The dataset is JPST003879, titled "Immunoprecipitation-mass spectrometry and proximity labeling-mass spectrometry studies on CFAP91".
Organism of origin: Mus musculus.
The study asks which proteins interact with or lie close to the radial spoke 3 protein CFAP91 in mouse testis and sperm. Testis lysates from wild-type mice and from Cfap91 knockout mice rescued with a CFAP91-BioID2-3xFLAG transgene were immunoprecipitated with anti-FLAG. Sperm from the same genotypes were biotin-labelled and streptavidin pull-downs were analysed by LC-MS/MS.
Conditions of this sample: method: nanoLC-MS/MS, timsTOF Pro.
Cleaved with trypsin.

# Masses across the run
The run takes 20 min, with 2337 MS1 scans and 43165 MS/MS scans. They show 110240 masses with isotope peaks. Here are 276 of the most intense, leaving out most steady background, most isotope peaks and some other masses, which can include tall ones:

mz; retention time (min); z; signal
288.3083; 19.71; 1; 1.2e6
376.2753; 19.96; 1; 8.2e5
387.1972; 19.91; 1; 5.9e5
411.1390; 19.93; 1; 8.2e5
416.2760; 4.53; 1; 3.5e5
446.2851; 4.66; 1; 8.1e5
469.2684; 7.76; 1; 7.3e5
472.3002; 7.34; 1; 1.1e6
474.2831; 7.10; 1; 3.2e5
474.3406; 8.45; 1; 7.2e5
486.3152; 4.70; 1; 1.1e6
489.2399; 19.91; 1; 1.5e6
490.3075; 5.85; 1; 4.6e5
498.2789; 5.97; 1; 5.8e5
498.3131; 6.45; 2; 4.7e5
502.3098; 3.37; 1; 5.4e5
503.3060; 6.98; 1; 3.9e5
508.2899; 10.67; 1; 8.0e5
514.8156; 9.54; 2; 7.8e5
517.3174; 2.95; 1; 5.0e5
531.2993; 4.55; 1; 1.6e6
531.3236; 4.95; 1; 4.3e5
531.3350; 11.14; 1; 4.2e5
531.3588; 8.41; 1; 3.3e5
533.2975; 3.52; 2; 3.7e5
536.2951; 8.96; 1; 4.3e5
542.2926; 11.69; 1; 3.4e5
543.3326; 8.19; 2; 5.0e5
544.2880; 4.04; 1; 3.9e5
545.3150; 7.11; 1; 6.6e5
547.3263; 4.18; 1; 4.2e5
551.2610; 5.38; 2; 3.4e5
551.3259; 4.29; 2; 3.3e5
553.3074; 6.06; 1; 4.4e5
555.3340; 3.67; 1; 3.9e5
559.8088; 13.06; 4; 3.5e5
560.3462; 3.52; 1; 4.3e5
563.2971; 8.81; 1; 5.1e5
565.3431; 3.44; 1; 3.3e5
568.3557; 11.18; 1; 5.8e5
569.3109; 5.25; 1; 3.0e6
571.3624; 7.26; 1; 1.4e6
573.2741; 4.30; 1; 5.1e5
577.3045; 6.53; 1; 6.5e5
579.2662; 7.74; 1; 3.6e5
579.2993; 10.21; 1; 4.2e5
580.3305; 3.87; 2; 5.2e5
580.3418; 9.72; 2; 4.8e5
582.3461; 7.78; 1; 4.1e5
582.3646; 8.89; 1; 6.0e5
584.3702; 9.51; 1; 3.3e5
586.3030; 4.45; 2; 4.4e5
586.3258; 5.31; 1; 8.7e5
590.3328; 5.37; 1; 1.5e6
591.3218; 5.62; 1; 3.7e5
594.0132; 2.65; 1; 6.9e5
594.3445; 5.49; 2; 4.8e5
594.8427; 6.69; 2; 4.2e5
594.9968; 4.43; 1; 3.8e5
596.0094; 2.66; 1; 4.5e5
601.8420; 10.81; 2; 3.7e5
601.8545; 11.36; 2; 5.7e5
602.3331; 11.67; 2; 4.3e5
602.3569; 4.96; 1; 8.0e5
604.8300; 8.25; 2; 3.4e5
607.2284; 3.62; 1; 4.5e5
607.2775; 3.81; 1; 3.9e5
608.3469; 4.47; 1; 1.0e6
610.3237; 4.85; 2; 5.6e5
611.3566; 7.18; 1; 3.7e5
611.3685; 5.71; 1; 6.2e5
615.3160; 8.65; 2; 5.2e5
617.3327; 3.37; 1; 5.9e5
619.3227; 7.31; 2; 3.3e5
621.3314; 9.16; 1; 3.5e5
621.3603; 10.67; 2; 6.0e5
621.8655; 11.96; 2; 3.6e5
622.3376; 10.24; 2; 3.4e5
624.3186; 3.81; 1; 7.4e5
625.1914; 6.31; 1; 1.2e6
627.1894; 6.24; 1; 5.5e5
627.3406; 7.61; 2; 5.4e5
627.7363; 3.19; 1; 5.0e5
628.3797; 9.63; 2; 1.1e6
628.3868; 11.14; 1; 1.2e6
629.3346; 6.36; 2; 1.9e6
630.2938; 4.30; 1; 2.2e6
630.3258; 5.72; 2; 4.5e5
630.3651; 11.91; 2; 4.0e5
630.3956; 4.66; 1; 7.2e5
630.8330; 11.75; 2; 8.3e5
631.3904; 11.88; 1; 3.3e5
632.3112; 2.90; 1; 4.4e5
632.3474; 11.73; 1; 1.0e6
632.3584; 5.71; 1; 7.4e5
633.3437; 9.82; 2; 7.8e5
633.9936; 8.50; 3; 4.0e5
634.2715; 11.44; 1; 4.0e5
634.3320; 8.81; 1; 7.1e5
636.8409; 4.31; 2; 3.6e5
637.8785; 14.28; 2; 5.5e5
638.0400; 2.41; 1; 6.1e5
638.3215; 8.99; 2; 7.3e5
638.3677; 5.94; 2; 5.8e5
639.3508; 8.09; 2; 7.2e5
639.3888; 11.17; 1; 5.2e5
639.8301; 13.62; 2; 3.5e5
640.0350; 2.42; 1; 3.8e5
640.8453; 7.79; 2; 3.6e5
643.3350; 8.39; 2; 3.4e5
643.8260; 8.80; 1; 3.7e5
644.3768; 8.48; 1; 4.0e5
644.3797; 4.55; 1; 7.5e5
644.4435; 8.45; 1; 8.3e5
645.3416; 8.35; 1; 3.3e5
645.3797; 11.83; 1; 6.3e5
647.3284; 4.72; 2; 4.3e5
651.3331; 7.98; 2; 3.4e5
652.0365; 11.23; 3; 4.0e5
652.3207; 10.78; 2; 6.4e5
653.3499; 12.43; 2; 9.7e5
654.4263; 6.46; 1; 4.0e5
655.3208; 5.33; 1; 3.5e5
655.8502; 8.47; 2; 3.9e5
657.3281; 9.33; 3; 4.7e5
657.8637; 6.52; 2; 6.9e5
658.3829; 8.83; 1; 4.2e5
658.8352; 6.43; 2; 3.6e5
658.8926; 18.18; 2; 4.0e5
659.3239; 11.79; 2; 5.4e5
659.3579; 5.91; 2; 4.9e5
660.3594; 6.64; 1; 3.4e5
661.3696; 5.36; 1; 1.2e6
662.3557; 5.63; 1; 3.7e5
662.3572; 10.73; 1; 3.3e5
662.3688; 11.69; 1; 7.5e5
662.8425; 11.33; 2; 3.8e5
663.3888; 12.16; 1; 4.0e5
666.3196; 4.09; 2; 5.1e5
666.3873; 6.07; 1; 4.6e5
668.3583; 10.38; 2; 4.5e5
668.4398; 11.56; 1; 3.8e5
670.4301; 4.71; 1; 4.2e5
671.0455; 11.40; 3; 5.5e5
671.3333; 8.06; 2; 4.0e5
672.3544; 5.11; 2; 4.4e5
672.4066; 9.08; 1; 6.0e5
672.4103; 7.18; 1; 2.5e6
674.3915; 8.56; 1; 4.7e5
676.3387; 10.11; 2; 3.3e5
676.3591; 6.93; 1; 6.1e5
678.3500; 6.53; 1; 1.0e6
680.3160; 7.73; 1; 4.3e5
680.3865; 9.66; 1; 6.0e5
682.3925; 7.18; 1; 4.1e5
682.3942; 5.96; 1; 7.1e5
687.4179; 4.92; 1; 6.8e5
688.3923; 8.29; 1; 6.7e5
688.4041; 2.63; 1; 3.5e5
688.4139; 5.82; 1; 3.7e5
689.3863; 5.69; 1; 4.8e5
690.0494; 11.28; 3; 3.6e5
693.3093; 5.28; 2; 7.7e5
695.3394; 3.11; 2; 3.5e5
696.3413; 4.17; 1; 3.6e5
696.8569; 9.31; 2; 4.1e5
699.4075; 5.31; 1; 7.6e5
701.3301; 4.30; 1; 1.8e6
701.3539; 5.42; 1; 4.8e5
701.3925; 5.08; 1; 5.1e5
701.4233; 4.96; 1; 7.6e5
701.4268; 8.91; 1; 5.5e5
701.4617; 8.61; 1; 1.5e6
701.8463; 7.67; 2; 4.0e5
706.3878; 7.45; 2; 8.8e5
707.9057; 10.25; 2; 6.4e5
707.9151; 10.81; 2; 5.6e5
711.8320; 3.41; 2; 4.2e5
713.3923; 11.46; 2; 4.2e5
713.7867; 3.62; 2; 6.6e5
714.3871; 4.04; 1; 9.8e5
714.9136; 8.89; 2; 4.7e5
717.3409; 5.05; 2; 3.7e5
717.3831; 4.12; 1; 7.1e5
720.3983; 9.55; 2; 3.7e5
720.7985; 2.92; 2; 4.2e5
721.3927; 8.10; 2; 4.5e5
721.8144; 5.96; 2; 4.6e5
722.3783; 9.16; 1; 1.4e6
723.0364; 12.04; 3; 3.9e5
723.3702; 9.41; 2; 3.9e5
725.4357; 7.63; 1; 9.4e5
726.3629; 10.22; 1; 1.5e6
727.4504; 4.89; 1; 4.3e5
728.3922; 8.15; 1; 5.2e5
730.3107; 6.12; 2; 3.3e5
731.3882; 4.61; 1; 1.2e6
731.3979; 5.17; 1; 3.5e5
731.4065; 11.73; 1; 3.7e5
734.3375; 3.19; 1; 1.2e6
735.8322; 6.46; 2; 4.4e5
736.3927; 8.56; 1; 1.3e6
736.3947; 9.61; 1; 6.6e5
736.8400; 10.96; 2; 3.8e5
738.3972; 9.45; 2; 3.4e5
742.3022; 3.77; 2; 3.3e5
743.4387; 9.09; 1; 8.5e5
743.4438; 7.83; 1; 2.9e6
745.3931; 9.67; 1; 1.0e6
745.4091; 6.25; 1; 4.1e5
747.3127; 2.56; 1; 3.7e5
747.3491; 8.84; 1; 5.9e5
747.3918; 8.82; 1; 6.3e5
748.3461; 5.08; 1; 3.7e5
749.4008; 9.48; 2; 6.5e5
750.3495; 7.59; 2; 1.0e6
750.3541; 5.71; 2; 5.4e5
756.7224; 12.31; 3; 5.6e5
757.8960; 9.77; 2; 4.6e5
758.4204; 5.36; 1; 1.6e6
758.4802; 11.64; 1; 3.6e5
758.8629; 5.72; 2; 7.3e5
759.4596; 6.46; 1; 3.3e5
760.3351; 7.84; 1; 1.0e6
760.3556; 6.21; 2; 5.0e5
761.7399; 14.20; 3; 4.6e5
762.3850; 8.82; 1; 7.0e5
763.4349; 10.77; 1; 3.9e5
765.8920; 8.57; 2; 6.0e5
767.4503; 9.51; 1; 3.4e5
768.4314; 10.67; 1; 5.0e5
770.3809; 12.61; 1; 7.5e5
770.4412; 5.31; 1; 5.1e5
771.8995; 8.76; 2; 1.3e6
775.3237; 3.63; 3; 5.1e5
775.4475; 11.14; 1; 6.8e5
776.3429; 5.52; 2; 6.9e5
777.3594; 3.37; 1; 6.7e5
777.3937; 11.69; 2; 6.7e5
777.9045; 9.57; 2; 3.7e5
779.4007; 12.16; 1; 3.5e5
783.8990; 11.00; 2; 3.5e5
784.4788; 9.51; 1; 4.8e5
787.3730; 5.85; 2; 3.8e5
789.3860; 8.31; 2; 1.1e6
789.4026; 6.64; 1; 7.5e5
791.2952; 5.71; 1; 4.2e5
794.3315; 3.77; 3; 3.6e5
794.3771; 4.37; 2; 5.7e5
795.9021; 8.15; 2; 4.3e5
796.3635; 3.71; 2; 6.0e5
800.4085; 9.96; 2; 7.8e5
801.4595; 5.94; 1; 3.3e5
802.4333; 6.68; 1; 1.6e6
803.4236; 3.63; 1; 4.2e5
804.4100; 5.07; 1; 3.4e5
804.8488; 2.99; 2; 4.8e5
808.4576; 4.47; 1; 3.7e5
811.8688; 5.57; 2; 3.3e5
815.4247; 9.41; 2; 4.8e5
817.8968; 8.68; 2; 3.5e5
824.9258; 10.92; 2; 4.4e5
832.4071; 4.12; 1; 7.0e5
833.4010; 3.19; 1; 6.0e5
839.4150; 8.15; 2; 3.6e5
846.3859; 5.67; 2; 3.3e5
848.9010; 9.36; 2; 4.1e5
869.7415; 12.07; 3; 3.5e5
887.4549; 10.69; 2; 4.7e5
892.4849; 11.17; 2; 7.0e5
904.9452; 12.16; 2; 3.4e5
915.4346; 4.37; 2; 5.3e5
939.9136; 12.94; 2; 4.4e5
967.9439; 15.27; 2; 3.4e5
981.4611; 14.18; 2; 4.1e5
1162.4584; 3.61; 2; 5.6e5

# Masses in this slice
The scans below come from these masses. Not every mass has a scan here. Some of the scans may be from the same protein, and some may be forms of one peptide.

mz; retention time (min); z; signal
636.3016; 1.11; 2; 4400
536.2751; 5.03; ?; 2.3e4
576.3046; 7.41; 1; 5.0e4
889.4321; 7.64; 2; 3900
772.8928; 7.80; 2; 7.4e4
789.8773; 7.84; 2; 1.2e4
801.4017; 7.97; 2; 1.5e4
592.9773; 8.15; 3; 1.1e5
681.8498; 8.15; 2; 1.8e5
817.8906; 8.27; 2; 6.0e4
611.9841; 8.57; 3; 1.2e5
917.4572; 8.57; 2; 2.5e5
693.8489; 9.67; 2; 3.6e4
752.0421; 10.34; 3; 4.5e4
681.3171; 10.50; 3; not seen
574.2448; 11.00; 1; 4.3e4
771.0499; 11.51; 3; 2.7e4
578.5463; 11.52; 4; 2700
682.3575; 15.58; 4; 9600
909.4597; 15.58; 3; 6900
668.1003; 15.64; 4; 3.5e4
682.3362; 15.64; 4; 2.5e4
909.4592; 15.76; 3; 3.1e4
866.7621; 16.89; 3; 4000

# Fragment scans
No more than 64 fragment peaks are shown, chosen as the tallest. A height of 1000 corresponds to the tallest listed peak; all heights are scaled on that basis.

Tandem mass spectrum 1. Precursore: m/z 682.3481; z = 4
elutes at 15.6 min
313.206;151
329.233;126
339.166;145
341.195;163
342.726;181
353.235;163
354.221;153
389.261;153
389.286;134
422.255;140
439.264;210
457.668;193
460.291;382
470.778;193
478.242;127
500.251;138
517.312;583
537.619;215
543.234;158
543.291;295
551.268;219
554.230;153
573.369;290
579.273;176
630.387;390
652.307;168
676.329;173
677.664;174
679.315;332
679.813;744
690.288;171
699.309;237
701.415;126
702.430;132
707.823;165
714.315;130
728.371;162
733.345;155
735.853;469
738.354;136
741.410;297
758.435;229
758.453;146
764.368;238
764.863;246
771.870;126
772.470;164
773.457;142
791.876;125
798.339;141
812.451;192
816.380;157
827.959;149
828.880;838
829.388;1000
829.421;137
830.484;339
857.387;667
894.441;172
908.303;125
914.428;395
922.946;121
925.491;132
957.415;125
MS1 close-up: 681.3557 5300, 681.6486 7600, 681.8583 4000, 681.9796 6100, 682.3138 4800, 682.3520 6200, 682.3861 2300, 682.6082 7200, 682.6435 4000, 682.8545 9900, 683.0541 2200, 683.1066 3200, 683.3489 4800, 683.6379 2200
What each peak is: none
Proposed peptide: no reliable match

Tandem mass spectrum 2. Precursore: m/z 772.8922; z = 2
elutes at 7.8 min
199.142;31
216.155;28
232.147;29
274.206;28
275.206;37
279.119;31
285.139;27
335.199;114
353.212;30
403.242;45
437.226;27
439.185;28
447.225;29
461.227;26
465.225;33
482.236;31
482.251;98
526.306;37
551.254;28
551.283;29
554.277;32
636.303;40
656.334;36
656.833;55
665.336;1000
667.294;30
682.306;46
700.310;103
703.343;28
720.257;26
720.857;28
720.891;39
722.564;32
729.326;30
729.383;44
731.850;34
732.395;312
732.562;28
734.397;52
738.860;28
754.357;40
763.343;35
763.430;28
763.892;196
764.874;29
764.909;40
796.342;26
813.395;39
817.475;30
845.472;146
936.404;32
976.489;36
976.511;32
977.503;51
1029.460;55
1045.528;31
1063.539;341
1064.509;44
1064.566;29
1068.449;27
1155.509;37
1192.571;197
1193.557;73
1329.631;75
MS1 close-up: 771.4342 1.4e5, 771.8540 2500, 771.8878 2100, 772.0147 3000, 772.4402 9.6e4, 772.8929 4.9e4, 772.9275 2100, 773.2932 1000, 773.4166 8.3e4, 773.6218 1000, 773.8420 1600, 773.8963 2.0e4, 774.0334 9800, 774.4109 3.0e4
What each peak is: 482.236 [b4], 551.254 [b5-H2O], 636.303 [b11^2+], 656.334 [y11-H2O^2+], 656.833 [y11-H2O^2+ isotope], 665.336 [y11^2+], 682.306 [b6-H2O], 700.310 [b6], 720.857 [y12-NH3^2+], 729.383 [y12^2+], 732.395 [y6], 763.892 [parent-H2O^2+], 813.395 [b7], 845.472 [y7], 976.511 [y8], 1029.460 [b9], 1045.528 [y9-H2O], 1063.539 [y9], 1192.571 [y10], 1329.631 [y11]
Proposed peptide: SKHESMISELEVR
Match probability: 0.99
Protein: Myosin-11 (Myh11, O08638)

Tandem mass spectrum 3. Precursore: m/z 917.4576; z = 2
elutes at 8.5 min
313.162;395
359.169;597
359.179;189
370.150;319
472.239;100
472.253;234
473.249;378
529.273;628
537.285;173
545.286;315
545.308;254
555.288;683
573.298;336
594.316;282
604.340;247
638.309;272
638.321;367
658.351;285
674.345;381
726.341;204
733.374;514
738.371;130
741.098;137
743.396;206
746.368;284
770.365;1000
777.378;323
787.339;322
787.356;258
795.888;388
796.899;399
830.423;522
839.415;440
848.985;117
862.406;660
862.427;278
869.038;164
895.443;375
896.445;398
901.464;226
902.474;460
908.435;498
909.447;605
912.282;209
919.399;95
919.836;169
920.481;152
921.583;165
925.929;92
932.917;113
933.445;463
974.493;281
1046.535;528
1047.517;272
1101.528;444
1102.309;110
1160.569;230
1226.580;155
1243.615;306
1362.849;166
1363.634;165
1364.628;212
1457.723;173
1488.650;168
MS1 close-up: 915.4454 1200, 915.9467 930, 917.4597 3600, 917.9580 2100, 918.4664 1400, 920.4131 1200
What each peak is: 472.239 [b4], 555.288 [b5-H2O], 573.298 [b5], 604.340 [y5], 674.345 [b6], 733.374 [y6], 738.371 [y13^2+], 770.365 [b7-H2O], 795.888 [y14^2+], 830.423 [y15-H2O^2+], 839.415 [y15^2+], 862.406 [y7], 901.464 [b8], 908.435 [parent-H2O^2+], 933.445 [y8], 1046.535 [y9], 1101.528 [b10], 1160.569 [y10], 1243.615 [y11-H2O], 1457.723 [y13-H2O], 1488.650 [b13]
Proposed peptide: (cam)-VSDLTTNLAEEEEKAK
Match probability: 0.80
Protein: Myosin-11 (Myh11, O08638), if the peptide is right

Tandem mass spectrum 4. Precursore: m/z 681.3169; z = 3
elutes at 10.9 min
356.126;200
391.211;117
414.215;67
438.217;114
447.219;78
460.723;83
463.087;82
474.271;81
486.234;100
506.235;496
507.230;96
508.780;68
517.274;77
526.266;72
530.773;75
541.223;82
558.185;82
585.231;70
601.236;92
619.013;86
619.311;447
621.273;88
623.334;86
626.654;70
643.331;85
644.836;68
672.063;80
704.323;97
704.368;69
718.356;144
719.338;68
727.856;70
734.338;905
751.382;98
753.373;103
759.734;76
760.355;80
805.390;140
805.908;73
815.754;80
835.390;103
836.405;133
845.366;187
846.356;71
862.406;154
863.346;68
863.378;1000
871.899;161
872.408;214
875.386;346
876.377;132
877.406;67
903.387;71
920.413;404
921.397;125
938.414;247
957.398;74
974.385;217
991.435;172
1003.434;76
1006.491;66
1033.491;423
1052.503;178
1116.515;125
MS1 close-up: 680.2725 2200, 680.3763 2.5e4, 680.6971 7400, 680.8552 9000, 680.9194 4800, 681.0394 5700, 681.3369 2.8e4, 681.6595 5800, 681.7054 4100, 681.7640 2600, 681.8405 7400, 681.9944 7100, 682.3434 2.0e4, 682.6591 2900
What each peak is: 526.266 [b9^2+], 619.311 [y5], 718.356 [b6-H2O], 734.338 [y6], 760.355 [b13-NH3^2+], 805.390 [b7-H2O], 845.366 [y7-H2O], 846.356 [y7-NH3], 863.378 [y7], 871.899 [y15^2+], 872.408 [y15^2+ isotope], 920.413 [b8-H2O], 938.414 [b8], 991.435 [y8], 1033.491 [b9-H2O]
Proposed peptide: (cam)-ELEGHISDLQEDLDSER
Match probability: 0.30
Not ruled out: E(cam)LEGHISDLQEDLDSER (0.05)
The peaks do not settle the modification site.
Protein: Myosin-11 (Myh11, O08638), if the peptide is right

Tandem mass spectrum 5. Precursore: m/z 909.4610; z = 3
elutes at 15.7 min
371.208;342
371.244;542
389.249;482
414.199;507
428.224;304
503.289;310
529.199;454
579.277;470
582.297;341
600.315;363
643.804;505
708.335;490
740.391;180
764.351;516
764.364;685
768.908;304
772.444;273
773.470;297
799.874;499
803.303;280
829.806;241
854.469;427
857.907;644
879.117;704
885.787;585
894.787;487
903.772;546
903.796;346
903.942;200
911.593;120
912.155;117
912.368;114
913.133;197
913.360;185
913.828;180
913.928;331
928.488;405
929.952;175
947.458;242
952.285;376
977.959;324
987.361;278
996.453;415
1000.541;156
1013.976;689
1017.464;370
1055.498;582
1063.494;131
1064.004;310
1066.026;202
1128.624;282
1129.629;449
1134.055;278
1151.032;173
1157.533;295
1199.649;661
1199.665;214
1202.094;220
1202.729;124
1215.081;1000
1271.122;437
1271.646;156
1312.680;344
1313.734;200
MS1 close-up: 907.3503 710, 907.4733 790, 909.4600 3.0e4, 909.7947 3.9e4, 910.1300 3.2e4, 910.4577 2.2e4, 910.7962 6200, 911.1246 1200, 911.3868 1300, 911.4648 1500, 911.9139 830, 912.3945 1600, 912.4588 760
What each peak is: none
Proposed peptide: unknown

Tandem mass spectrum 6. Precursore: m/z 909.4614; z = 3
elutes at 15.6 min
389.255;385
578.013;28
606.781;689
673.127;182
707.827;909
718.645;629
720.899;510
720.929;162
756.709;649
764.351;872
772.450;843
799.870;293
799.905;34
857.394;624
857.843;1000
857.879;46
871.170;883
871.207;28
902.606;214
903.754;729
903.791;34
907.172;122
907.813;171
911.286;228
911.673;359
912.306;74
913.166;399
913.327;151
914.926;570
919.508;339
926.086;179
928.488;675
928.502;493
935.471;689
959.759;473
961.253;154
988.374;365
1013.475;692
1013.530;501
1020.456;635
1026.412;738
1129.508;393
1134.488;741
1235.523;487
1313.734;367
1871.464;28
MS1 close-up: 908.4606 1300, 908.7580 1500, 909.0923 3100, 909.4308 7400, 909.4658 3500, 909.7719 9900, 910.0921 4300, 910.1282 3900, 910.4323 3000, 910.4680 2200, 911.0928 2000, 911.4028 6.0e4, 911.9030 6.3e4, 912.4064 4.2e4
What each peak is: 720.899 [y13^2+], 764.351 [b13^2+], 772.450 [y7], 799.870 [b14^2+], 1013.475 [b18^2+], 1020.456 [b9]
Proposed peptide: (cam)-KLEGDASDFHEQIADLQAQIAELK
Match probability: 0.20
Not ruled out: KLEGD(cam)ASDFHEQIADLQAQIAELK (0.05); KLEGDASD(cam)FHEQIADLQAQIAELK (0.05)
The peaks do not settle the modification site.
Protein: Myosin-11 (Myh11, O08638), if the peptide is right

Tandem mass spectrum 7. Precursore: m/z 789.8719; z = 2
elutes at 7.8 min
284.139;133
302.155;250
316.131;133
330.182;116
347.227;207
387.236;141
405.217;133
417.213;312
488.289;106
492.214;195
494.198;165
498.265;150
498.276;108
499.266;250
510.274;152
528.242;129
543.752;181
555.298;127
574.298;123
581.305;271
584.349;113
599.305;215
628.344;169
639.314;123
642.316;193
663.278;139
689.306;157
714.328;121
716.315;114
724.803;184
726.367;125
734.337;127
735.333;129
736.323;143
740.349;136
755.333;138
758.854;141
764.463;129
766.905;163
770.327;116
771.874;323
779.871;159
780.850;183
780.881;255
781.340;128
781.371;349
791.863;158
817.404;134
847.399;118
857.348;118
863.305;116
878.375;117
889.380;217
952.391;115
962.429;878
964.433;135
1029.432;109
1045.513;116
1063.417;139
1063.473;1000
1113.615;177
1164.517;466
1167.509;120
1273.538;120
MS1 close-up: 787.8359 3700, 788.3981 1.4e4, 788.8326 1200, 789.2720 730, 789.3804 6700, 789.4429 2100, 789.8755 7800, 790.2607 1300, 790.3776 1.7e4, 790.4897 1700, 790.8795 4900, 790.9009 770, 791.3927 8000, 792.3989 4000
What each peak is: 498.265 [b5-H2O], 599.305 [b6-H2O], 639.314 [y11^2+], 663.278 [y5], 714.328 [b7-H2O], 716.315 [y6-H2O], 740.349 [y13^2+], 780.881 [parent-H2O^2+], 781.371 [parent-NH3^2+], 847.399 [y7], 962.429 [y8], 1045.513 [b10], 1063.473 [y9], 1164.517 [y10]
Proposed peptide: VSDLTTN(deam)LAEEEEK
Match probability: 0.99
Protein: Myosin-11 (Myh11, O08638)

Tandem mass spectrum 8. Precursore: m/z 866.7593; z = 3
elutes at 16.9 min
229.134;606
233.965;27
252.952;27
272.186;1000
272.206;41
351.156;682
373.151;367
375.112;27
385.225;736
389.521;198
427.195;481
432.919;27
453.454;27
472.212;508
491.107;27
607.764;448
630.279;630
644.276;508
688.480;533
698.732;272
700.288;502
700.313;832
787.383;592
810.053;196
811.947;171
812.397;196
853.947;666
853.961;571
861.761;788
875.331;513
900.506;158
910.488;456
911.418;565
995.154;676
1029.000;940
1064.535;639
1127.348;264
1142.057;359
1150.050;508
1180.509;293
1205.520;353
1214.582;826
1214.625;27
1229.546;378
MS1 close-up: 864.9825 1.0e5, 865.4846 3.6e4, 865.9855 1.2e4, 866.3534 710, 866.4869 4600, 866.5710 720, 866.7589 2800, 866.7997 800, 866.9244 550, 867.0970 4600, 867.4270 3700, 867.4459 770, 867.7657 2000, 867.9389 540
What each peak is: 472.212 [b4], 630.279 [b6], 700.313 [b12^2+], 853.961 [y15^2+], 900.506 [y8], 1150.050 [y21^2+], 1214.582 [y22^2+]
Proposed peptide: (cam)-LEGDASDFHEQIADLQAQIAELK
Match probability: 0.40
Protein: Myosin-11 (Myh11, O08638), if the peptide is right

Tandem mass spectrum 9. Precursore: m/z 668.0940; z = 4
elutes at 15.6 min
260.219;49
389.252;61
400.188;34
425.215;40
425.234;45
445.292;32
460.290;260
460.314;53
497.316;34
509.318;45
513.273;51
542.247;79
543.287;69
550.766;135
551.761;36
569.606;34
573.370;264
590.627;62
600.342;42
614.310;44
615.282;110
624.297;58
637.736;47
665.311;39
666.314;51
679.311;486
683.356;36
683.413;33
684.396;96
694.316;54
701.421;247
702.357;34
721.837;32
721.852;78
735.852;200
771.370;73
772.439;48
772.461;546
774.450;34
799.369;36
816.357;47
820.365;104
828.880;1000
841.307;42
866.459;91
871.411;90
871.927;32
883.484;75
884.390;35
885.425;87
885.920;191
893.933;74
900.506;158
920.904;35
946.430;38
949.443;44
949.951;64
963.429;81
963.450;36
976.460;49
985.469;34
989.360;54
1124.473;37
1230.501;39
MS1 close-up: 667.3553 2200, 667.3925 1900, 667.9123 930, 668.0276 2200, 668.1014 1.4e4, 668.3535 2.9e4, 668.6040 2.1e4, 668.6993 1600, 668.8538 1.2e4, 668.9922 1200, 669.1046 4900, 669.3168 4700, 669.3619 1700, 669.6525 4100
What each peak is: 400.188 [b8-NH3^2+], 542.247 [b10-NH3^2+], 543.287 [b5], 550.766 [b10^2+], 573.370 [y5], 590.627 [b16^3+], 600.342 [y11^2+], 614.310 [b6], 615.282 [b11^2+], 679.311 [b12^2+], 683.413 [y6-H2O], 684.396 [y6-NH3], 701.421 [y6], 735.852 [b13^2+], 771.370 [b14^2+], 772.461 [y7], 816.357 [b8], 820.365 [b15-NH3^2+], 828.880 [b15^2+], 883.484 [y8-NH3], 885.425 [b16^2+], 900.506 [y8], 946.430 [b9-NH3], 949.443 [b17^2+], 949.951 [b17^2+ isotope], 963.450 [b9], 976.460 [b18-NH3^2+]
Proposed peptide: KLEGDASDFHEQIADLQAQIAELK
Match probability: 0.99
Protein: Myosin-11 (Myh11, O08638)

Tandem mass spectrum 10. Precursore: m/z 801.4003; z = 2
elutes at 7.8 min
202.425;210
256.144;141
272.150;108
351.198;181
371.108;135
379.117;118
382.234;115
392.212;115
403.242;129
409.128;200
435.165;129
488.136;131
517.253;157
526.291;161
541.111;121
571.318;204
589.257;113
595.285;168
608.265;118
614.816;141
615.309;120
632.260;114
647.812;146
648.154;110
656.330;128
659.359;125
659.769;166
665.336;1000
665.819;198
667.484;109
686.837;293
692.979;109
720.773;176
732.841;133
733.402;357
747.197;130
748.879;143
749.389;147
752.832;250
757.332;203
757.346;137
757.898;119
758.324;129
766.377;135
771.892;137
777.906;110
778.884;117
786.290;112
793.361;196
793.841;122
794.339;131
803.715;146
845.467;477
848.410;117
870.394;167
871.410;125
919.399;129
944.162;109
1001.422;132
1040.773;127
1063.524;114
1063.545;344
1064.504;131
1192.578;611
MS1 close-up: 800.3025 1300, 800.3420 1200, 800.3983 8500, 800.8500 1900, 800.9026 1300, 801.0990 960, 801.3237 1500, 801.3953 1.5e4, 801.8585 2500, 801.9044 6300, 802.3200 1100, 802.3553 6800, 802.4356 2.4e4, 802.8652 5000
What each peak is: 656.330 [y11-H2O^2+], 665.336 [y11^2+], 748.879 [y12-H2O^2+], 757.332 [b6], 757.898 [y12^2+], 845.467 [y7], 1063.545 [y9], 1192.578 [y10]
Proposed peptide: SK(cam)HESMISELEVR
Match probability: 0.15
Not ruled out: (cam)-SKHESMISELEVR (0.15)
The peaks do not settle the modification site.
Protein: Myosin-11 (Myh11, O08638), if the peptide is right

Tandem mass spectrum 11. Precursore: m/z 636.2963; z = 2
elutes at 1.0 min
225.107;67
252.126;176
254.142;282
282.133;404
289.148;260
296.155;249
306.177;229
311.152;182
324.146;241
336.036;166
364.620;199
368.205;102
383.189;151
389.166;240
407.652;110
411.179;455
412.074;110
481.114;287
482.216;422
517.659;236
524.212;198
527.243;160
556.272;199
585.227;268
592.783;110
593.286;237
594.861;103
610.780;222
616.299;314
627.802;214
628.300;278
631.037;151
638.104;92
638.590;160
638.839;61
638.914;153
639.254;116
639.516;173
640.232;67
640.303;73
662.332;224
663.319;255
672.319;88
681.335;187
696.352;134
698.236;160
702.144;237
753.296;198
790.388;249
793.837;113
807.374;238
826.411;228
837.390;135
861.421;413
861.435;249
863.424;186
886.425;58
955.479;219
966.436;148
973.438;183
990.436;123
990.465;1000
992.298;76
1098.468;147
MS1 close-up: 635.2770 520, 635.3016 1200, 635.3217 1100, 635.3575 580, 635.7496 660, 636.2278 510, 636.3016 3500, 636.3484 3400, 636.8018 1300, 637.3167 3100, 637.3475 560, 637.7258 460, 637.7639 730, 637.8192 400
What each peak is: 592.783 [y9^2+], 662.332 [y5], 790.388 [y6], 837.390 [b7], 861.421 [y7], 966.436 [b8], 973.438 [y8-NH3], 990.465 [y8]
Proposed peptide: SH(cam)EAQVQEMR
Match probability: 0.70
Not ruled out: (cam)-SHEAQVQEMR (0.05)
The peaks do not settle the modification site.
Protein: Myosin-11 (Myh11, O08638), if the peptide is right

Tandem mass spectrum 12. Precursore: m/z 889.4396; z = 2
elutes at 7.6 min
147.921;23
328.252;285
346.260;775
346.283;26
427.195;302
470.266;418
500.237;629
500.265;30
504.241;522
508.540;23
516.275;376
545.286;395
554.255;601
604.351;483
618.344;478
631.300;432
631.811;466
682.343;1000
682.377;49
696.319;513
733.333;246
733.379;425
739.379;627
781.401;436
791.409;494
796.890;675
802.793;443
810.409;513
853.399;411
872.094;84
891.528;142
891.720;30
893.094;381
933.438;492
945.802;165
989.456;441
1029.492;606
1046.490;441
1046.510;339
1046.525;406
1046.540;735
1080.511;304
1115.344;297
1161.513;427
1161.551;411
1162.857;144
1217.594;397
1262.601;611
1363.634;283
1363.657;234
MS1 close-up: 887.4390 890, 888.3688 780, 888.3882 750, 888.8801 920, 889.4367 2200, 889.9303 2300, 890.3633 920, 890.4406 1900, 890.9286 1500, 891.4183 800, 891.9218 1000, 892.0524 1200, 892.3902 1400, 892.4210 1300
What each peak is: 516.275 [b5], 631.811 [y11^2+], 682.343 [y12^2+], 733.379 [y6], 933.438 [y8], 1029.492 [y9-NH3], 1046.540 [y9], 1161.551 [y10], 1262.601 [y11], 1363.657 [y12]
Proposed peptide: VSDLTTN(deam)LAEEEEKAK
Match probability: 0.35
Protein: Myosin-11 (Myh11, O08638), if the peptide is right

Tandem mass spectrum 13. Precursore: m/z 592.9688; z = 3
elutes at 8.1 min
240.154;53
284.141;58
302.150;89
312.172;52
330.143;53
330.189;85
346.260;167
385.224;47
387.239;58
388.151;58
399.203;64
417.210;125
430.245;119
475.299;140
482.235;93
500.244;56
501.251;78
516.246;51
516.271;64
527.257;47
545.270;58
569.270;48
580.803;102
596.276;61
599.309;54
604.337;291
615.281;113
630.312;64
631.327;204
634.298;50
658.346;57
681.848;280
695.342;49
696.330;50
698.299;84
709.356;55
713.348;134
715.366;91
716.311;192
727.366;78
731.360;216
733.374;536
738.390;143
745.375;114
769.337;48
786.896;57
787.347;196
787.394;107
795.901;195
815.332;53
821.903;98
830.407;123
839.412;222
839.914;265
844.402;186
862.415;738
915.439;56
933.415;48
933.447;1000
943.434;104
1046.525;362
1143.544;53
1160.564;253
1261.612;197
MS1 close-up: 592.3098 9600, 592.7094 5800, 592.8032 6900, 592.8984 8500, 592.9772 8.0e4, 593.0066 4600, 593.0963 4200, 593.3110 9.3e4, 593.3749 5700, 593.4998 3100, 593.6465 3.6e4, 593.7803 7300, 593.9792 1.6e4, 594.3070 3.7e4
Compared with scan 7, the neutral mass is about 198.16 Da heavier. Moved by the same mass, divided by the ion's charge: that scan's y8 to 1160.564 (y10 here), y9 to 1261.612 (y11 here), y11^2+ to 738.390 (y13^2+ here), y13^2+ to 839.412 (y15^2+ here).
What each peak is: 516.271 [b5], 580.803 [y10^2+], 599.309 [b6-H2O], 604.337 [y5], 631.327 [y11^2+], 681.848 [y12^2+], 713.348 [b7-H2O], 715.366 [y6-H2O], 731.360 [b7], 733.374 [y6], 738.390 [y13^2+], 786.896 [y14-H2O^2+], 787.394 [y14-NH3^2+], 795.901 [y14^2+], 830.407 [y15-H2O^2+], 839.412 [y15^2+], 839.914 [y15^2+ isotope], 844.402 [y7-H2O], 862.415 [y7], 915.439 [y8-H2O], 933.447 [y8], 1046.525 [y9], 1143.544 [y10-NH3], 1160.564 [y10], 1261.612 [y11]
Proposed peptide: VSDLTTNLAEEEEKAK
Match probability: 0.99
Protein: Myosin-11 (Myh11, O08638)

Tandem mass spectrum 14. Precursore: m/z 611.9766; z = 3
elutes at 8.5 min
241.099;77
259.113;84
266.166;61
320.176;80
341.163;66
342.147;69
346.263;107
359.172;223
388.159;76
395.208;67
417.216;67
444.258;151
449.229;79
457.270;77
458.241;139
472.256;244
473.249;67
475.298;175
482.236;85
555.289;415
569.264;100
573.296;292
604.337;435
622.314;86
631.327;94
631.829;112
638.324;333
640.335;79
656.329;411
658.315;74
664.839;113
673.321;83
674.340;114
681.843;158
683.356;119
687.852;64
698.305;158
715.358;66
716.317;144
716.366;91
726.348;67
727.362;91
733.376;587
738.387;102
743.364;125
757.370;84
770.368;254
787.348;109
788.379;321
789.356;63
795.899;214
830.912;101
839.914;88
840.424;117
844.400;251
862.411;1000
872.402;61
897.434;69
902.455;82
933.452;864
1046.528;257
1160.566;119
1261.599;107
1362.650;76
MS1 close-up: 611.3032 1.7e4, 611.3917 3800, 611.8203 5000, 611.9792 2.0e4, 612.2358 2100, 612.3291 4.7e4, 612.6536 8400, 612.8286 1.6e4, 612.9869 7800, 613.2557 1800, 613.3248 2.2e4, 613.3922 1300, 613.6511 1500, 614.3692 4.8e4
Against scan 13, this peptide measures about 57.02 Da heavier. Shared peaks include scan 13's y7, y8, y9, y10, y11^2+, y12^2+, y13^2+ and y14^2+. Moved by the same mass: scan 13's b5 to 573.296, b7 to 788.379.
What each peak is: 457.270 [y4-H2O], 573.296 [b5], 604.337 [y5], 622.314 [y11-H2O^2+], 631.327 [y11^2+], 631.829 [y11^2+ isotope], 656.329 [b6-H2O], 673.321 [y12-NH3^2+], 674.340 [b6], 681.843 [y12^2+], 715.358 [y6-H2O], 733.376 [y6], 738.387 [y13^2+], 770.368 [b7-H2O], 788.379 [b7], 795.899 [y14^2+], 830.912 [y15-NH3^2+], 844.400 [b15^2+], 862.411 [y7], 933.452 [y8], 1046.528 [y9], 1160.566 [y10], 1362.650 [y12]
Proposed peptide: (cam)-VSDLTTNLAEEEEKAK
Match probability: 0.75
Protein: Myosin-11 (Myh11, O08638), if the peptide is right

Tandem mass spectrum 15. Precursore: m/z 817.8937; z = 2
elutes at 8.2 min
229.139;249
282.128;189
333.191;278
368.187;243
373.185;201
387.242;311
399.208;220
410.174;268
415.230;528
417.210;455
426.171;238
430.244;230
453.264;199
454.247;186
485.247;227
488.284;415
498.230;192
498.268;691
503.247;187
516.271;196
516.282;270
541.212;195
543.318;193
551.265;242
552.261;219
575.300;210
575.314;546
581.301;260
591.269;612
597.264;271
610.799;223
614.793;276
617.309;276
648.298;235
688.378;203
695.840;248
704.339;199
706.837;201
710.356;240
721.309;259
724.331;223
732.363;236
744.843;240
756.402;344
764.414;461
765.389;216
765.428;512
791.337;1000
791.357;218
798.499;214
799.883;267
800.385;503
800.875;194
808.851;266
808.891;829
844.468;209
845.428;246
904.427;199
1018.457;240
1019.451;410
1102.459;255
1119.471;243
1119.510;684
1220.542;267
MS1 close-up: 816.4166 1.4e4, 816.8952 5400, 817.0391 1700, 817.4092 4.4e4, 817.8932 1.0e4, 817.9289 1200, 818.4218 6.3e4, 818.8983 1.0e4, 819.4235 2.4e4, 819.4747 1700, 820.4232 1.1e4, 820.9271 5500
What each peak is: 516.271 [b5], 551.265 [y9-H2O^2+], 591.269 [y4], 617.309 [b6], 791.337 [y6], 808.891 [parent-H2O^2+], 904.427 [y7], 1018.457 [y8], 1119.510 [y9], 1220.542 [y10]
Proposed peptide: VSDLTTNLAEE(cam)EEK
Match probability: 0.15
Not ruled out: VSDLTTNLAEEE(cam)EK (0.10); VSDLTTNLAEEEE(cam)K (0.10)
The peaks do not settle the modification site.
Protein: Myosin-11 (Myh11, O08638), if the peptide is right

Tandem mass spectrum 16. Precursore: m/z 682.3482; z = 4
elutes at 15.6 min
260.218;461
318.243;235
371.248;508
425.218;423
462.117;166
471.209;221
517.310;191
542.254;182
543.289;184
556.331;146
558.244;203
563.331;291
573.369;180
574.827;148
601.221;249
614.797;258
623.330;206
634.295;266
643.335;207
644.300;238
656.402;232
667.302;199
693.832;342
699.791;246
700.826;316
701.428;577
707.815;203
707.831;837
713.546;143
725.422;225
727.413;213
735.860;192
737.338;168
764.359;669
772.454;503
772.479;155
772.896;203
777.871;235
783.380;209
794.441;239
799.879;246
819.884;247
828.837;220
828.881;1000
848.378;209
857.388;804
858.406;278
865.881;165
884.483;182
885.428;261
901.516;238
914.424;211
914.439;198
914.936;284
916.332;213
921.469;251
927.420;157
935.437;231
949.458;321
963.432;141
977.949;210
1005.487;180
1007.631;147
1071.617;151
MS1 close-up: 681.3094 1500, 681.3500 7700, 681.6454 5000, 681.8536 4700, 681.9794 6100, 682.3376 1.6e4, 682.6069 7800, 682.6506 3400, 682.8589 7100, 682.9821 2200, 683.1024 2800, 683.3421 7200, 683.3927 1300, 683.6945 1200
What each peak is: 556.331 [y5-NH3], 573.369 [y5], 701.428 [y6], 707.815 [b12^2+], 764.359 [b13^2+], 772.454 [y7], 799.879 [b14^2+], 848.378 [b15-H2O^2+], 857.388 [b15^2+], 963.432 [b9], 977.949 [b17^2+]
Proposed peptide: KLEGDASDFH(cam)EQIADLQAQIAELK
Match probability: 0.20
Not ruled out: KLEGDASDFHE(cam)QIADLQAQIAELK (0.05)
The peaks do not settle the modification site.
Protein: Myosin-11 (Myh11, O08638), if the peptide is right

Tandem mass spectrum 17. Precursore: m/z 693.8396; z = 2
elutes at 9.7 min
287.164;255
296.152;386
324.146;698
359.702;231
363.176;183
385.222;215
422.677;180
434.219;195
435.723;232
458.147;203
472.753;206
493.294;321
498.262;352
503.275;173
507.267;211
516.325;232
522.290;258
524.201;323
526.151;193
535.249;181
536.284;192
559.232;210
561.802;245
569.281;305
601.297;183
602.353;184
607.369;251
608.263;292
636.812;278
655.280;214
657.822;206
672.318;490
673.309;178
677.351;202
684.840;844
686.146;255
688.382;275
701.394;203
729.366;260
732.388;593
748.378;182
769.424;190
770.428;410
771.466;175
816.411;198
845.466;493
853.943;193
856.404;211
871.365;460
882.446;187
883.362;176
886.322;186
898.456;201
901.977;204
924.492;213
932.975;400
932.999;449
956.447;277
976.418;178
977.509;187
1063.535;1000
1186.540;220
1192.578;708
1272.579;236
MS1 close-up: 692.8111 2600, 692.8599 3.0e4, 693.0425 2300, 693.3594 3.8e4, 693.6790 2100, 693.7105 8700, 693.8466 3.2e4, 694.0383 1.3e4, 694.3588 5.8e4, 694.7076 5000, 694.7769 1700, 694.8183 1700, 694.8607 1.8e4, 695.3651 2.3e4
Relative to scan 2, the neutral mass is about 158.11 Da lighter. Shared peaks include that scan's y6, y7, y9 and y10. Shifted by that mass: that scan's b7 to 655.280 (b5 here), b9 to 871.365 (b7 here).
What each peak is: 385.222 [y3-H2O], 655.280 [b5], 732.388 [y6], 845.466 [y7], 871.365 [b7], 1063.535 [y9], 1192.578 [y10]
Proposed peptide: H(cam)ESMISELEVR
Match probability: 0.75
Not ruled out: (cam)-HESMISELEVR (0.15)
The peaks do not settle the modification site.
Protein: Myosin-11 (Myh11, O08638)

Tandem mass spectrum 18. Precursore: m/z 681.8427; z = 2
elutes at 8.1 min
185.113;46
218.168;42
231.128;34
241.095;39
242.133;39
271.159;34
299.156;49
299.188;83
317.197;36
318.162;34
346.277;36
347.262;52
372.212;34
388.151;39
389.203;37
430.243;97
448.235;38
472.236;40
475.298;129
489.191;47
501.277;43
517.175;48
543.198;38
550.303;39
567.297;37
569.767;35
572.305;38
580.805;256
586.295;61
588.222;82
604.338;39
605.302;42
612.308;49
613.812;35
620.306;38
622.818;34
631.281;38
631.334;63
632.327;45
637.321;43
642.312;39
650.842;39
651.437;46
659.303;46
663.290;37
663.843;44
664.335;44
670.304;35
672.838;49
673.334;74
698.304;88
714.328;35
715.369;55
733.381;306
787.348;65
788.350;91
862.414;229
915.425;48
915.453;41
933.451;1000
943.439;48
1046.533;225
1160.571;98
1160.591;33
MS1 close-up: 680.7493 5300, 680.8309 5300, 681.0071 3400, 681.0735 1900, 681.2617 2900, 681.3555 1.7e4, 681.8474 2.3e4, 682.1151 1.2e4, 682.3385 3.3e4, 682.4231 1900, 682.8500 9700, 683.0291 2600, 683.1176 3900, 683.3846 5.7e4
Relative to scan 13, the neutral mass is about 414.21 Da lighter. The two peak together, so the shorter may have broken off the longer in the ion source. The peaks in common include that scan's y5, y6, y7, y8, y9, y10 and y10^2+.
What each peak is: 475.298 [y4], 501.277 [b5], 580.805 [y10^2+], 604.338 [y5], 612.308 [b6-H2O], 622.818 [y11-NH3^2+], 672.838 [parent-H2O^2+], 673.334 [parent-NH3^2+], 715.369 [y6-H2O], 733.381 [y6], 862.414 [y7], 915.453 [y8-H2O], 933.451 [y8], 1046.533 [y9], 1160.571 [y10]
Proposed peptide: TTNLAEEEEKAK
Match probability: 0.99
Protein: Myosin-11 (Myh11, O08638)

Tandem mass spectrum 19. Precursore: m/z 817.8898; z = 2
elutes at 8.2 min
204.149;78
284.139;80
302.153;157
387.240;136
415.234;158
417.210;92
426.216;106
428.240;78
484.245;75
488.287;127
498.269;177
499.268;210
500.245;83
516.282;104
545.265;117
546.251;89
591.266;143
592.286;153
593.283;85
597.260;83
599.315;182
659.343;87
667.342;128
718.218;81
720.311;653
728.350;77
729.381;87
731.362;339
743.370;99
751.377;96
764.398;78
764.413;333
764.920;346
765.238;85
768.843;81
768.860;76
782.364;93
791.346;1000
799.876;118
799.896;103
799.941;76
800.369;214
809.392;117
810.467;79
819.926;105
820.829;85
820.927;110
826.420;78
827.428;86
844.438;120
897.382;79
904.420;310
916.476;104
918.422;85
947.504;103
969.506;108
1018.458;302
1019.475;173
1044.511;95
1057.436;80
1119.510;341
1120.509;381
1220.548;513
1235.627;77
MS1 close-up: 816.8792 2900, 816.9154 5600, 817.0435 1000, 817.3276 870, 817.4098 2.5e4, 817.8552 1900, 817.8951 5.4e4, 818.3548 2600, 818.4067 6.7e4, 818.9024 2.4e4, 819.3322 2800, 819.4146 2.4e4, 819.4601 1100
What each peak is: 591.266 [y4], 599.315 [b6-H2O], 720.311 [y5], 731.362 [b7], 791.346 [y6], 809.392 [parent-NH3^2+], 826.420 [b8-H2O], 827.428 [b8-NH3], 844.438 [b8], 904.420 [y7], 1018.458 [y8], 1044.511 [b10], 1119.510 [y9], 1120.509 [y9 isotope], 1220.548 [y10]
Proposed peptide: VSDLTTNLAEEEE(cam)K
Match probability: 0.25
Not ruled out: VSDLTTNLAEEE(cam)EK (0.25); VSDLTTNLAEE(cam)EEK (0.25)
The peaks do not settle the modification site.
Protein: Myosin-11 (Myh11, O08638), if the peptide is right

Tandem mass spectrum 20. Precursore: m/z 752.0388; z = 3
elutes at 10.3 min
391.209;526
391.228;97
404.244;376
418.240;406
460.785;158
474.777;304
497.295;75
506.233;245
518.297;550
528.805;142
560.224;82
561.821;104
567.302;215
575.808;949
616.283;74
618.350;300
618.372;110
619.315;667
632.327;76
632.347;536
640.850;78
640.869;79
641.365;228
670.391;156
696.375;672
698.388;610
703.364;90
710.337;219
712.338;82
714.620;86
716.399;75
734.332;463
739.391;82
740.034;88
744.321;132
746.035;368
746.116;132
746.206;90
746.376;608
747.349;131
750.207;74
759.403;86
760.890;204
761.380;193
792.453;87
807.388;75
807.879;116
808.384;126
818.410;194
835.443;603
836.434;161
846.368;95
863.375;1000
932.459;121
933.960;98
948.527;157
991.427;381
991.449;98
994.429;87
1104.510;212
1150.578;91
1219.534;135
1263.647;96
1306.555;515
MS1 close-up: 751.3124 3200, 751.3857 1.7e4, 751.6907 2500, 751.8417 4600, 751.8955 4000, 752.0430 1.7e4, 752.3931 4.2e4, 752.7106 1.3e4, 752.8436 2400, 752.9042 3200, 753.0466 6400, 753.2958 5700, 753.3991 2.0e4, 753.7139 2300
What each peak is: 619.315 [y5], 632.347 [b11^2+], 641.365 [b5], 670.391 [a6], 696.375 [b12^2+], 698.388 [b6], 710.337 [y12^2+], 734.332 [y6], 746.035 [parent-H2O^3+], 746.376 [parent-H2O^3+ isotope], 760.890 [b13^2+], 807.388 [y14^2+], 818.410 [b14^2+], 835.443 [b7], 863.375 [y7], 932.459 [b16^2+], 948.527 [b8], 991.427 [y8], 1104.510 [y9], 1150.578 [b10], 1219.534 [y10], 1263.647 [b11], 1306.555 [y11]
Proposed peptide: IRELEGHISDLQEDLDSER
Match probability: 0.99
Protein: Myosin-11 (Myh11, O08638)

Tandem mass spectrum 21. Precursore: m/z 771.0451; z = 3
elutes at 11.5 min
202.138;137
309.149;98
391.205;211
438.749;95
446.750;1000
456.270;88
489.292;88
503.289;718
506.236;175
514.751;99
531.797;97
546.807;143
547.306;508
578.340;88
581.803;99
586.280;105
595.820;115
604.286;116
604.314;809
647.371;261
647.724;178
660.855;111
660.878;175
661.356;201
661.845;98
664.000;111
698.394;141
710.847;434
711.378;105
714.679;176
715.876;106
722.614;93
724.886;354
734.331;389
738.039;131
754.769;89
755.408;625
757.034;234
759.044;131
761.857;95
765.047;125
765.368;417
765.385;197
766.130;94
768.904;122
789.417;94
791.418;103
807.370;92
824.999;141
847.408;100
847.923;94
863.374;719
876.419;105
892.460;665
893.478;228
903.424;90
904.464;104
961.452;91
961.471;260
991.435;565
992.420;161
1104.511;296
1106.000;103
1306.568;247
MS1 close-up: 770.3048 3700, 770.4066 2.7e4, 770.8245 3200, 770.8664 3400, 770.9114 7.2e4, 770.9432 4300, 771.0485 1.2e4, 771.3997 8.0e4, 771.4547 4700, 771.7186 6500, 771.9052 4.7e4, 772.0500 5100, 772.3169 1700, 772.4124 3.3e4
What each peak is: 604.314 [b10^2+], 660.855 [b11^2+], 698.394 [b5], 715.876 [b12-H2O^2+], 724.886 [b12^2+], 734.331 [y6], 755.408 [b6], 765.047 [parent-H2O^3+], 765.368 [parent-NH3^3+], 765.385 [parent-H2O^3+ isotope], 807.370 [y14^2+], 863.374 [y7], 892.460 [b7], 991.435 [y8], 1104.511 [y9], 1306.568 [y11]
Proposed peptide: (cam)-IRELEGHISDLQEDLDSER
Match probability: 0.25
Protein: Myosin-11 (Myh11, O08638), if the peptide is right

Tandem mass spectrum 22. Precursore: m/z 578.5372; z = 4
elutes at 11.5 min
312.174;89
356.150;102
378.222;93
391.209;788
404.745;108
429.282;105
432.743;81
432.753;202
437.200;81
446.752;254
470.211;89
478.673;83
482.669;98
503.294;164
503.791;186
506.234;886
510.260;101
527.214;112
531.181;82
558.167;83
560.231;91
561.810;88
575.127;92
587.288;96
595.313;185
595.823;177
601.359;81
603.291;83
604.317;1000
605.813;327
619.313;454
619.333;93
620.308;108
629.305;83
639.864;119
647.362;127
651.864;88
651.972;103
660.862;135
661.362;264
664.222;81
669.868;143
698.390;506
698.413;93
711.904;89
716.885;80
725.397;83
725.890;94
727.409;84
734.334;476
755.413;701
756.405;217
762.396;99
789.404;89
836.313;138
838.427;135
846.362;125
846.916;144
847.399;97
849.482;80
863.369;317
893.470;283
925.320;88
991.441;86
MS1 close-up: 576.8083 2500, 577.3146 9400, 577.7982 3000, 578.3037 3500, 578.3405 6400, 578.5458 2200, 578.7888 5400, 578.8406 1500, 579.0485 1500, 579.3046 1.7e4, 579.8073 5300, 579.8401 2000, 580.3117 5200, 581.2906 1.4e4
What each peak is: 506.234 [y4], 595.313 [b10-H2O^2+], 604.317 [b10^2+], 619.313 [y5], 660.862 [b11^2+], 698.390 [b5], 734.334 [y6], 755.413 [b6], 789.404 [b13^2+], 846.362 [y7-NH3], 846.916 [b14^2+], 863.369 [y7], 991.441 [y8]
Proposed peptide: (cam)-IRELEGHISDLQEDLDSER
Match probability: 0.30
Protein: Myosin-11 (Myh11, O08638), if the peptide is right

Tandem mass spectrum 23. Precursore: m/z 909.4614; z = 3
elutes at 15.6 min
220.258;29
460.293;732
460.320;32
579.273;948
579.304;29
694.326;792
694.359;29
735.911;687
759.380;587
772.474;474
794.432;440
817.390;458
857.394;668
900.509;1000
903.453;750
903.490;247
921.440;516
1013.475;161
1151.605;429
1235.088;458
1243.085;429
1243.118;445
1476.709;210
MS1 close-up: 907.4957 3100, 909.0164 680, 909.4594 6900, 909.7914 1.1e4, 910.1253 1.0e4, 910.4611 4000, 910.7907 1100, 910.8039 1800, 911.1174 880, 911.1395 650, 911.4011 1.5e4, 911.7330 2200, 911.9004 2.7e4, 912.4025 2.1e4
What each peak is: 579.273 [b10^2+], 857.394 [b15^2+], 900.509 [y8], 903.453 [parent-H2O^3+], 1013.475 [b18^2+]
Proposed peptide: (cam)-KLEGDASDFHEQIADLQAQIAELK
Match probability: 0.10
Not ruled out: KLEGDASDFH(cam)EQIADLQAQIAELK (0.10); KLEGD(cam)ASDFHEQIADLQAQIAELK (0.05); KLEGDASD(cam)FHEQIADLQAQIAELK (0.05)
The peaks do not settle the modification site.
Protein: Myosin-11 (Myh11, O08638), if the peptide is right

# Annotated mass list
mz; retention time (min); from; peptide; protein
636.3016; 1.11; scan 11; SH(cam)EAQVQEMR (uncertain); Myh11, if the peptide is right
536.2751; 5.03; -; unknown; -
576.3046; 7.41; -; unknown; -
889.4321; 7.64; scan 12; VSDLTTN(deam)LAEEEEKAK (only a guess); Myh11, if the peptide is right
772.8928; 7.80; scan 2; SKHESMISELEVR; Myh11
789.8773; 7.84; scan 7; VSDLTTN(deam)LAEEEEK; Myh11
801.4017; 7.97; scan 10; SK(cam)HESMISELEVR (only a guess); Myh11, if the peptide is right
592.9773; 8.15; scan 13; VSDLTTNLAEEEEKAK; Myh11
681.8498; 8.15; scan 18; TTNLAEEEEKAK; Myh11
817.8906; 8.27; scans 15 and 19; VSDLTTNLAEEEE(cam)K (only a guess); Myh11, if the peptide is right
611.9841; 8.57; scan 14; (cam)-VSDLTTNLAEEEEKAK (uncertain); Myh11, if the peptide is right
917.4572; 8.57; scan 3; (cam)-VSDLTTNLAEEEEKAK (uncertain); Myh11, if the peptide is right
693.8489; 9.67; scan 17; H(cam)ESMISELEVR (site uncertain); Myh11
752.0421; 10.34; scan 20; IRELEGHISDLQEDLDSER; Myh11
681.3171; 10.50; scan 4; (cam)-ELEGHISDLQEDLDSER (only a guess); Myh11, if the peptide is right
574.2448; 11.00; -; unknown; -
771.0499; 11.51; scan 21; (cam)-IRELEGHISDLQEDLDSER (only a guess); Myh11, if the peptide is right
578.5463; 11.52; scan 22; (cam)-IRELEGHISDLQEDLDSER (only a guess); Myh11, if the peptide is right
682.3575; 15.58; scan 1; unknown; -
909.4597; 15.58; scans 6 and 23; (cam)-KLEGDASDFHEQIADLQAQIAELK (only a guess); Myh11, if the peptide is right
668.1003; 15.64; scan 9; KLEGDASDFHEQIADLQAQIAELK; Myh11
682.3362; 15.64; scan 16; KLEGDASDFH(cam)EQIADLQAQIAELK (only a guess); Myh11, if the peptide is right
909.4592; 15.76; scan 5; unknown; -
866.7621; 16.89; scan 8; (cam)-LEGDASDFHEQIADLQAQIAELK (only a guess); Myh11, if the peptide is right

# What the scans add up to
- Scans 2, 7, 9, 13, 17, 18 and 20: 7 peptides of Myosin-11 (Myh11, O08638). These scans cover residues 1008-1023, 1030-1042, 1059-1082 and 1113-1131 of its 1972 residues. Scans 3, 4, 6, 8, 10, 11, 12, 14, 15, 16, 19, 21, 22 and 23 may belong here too.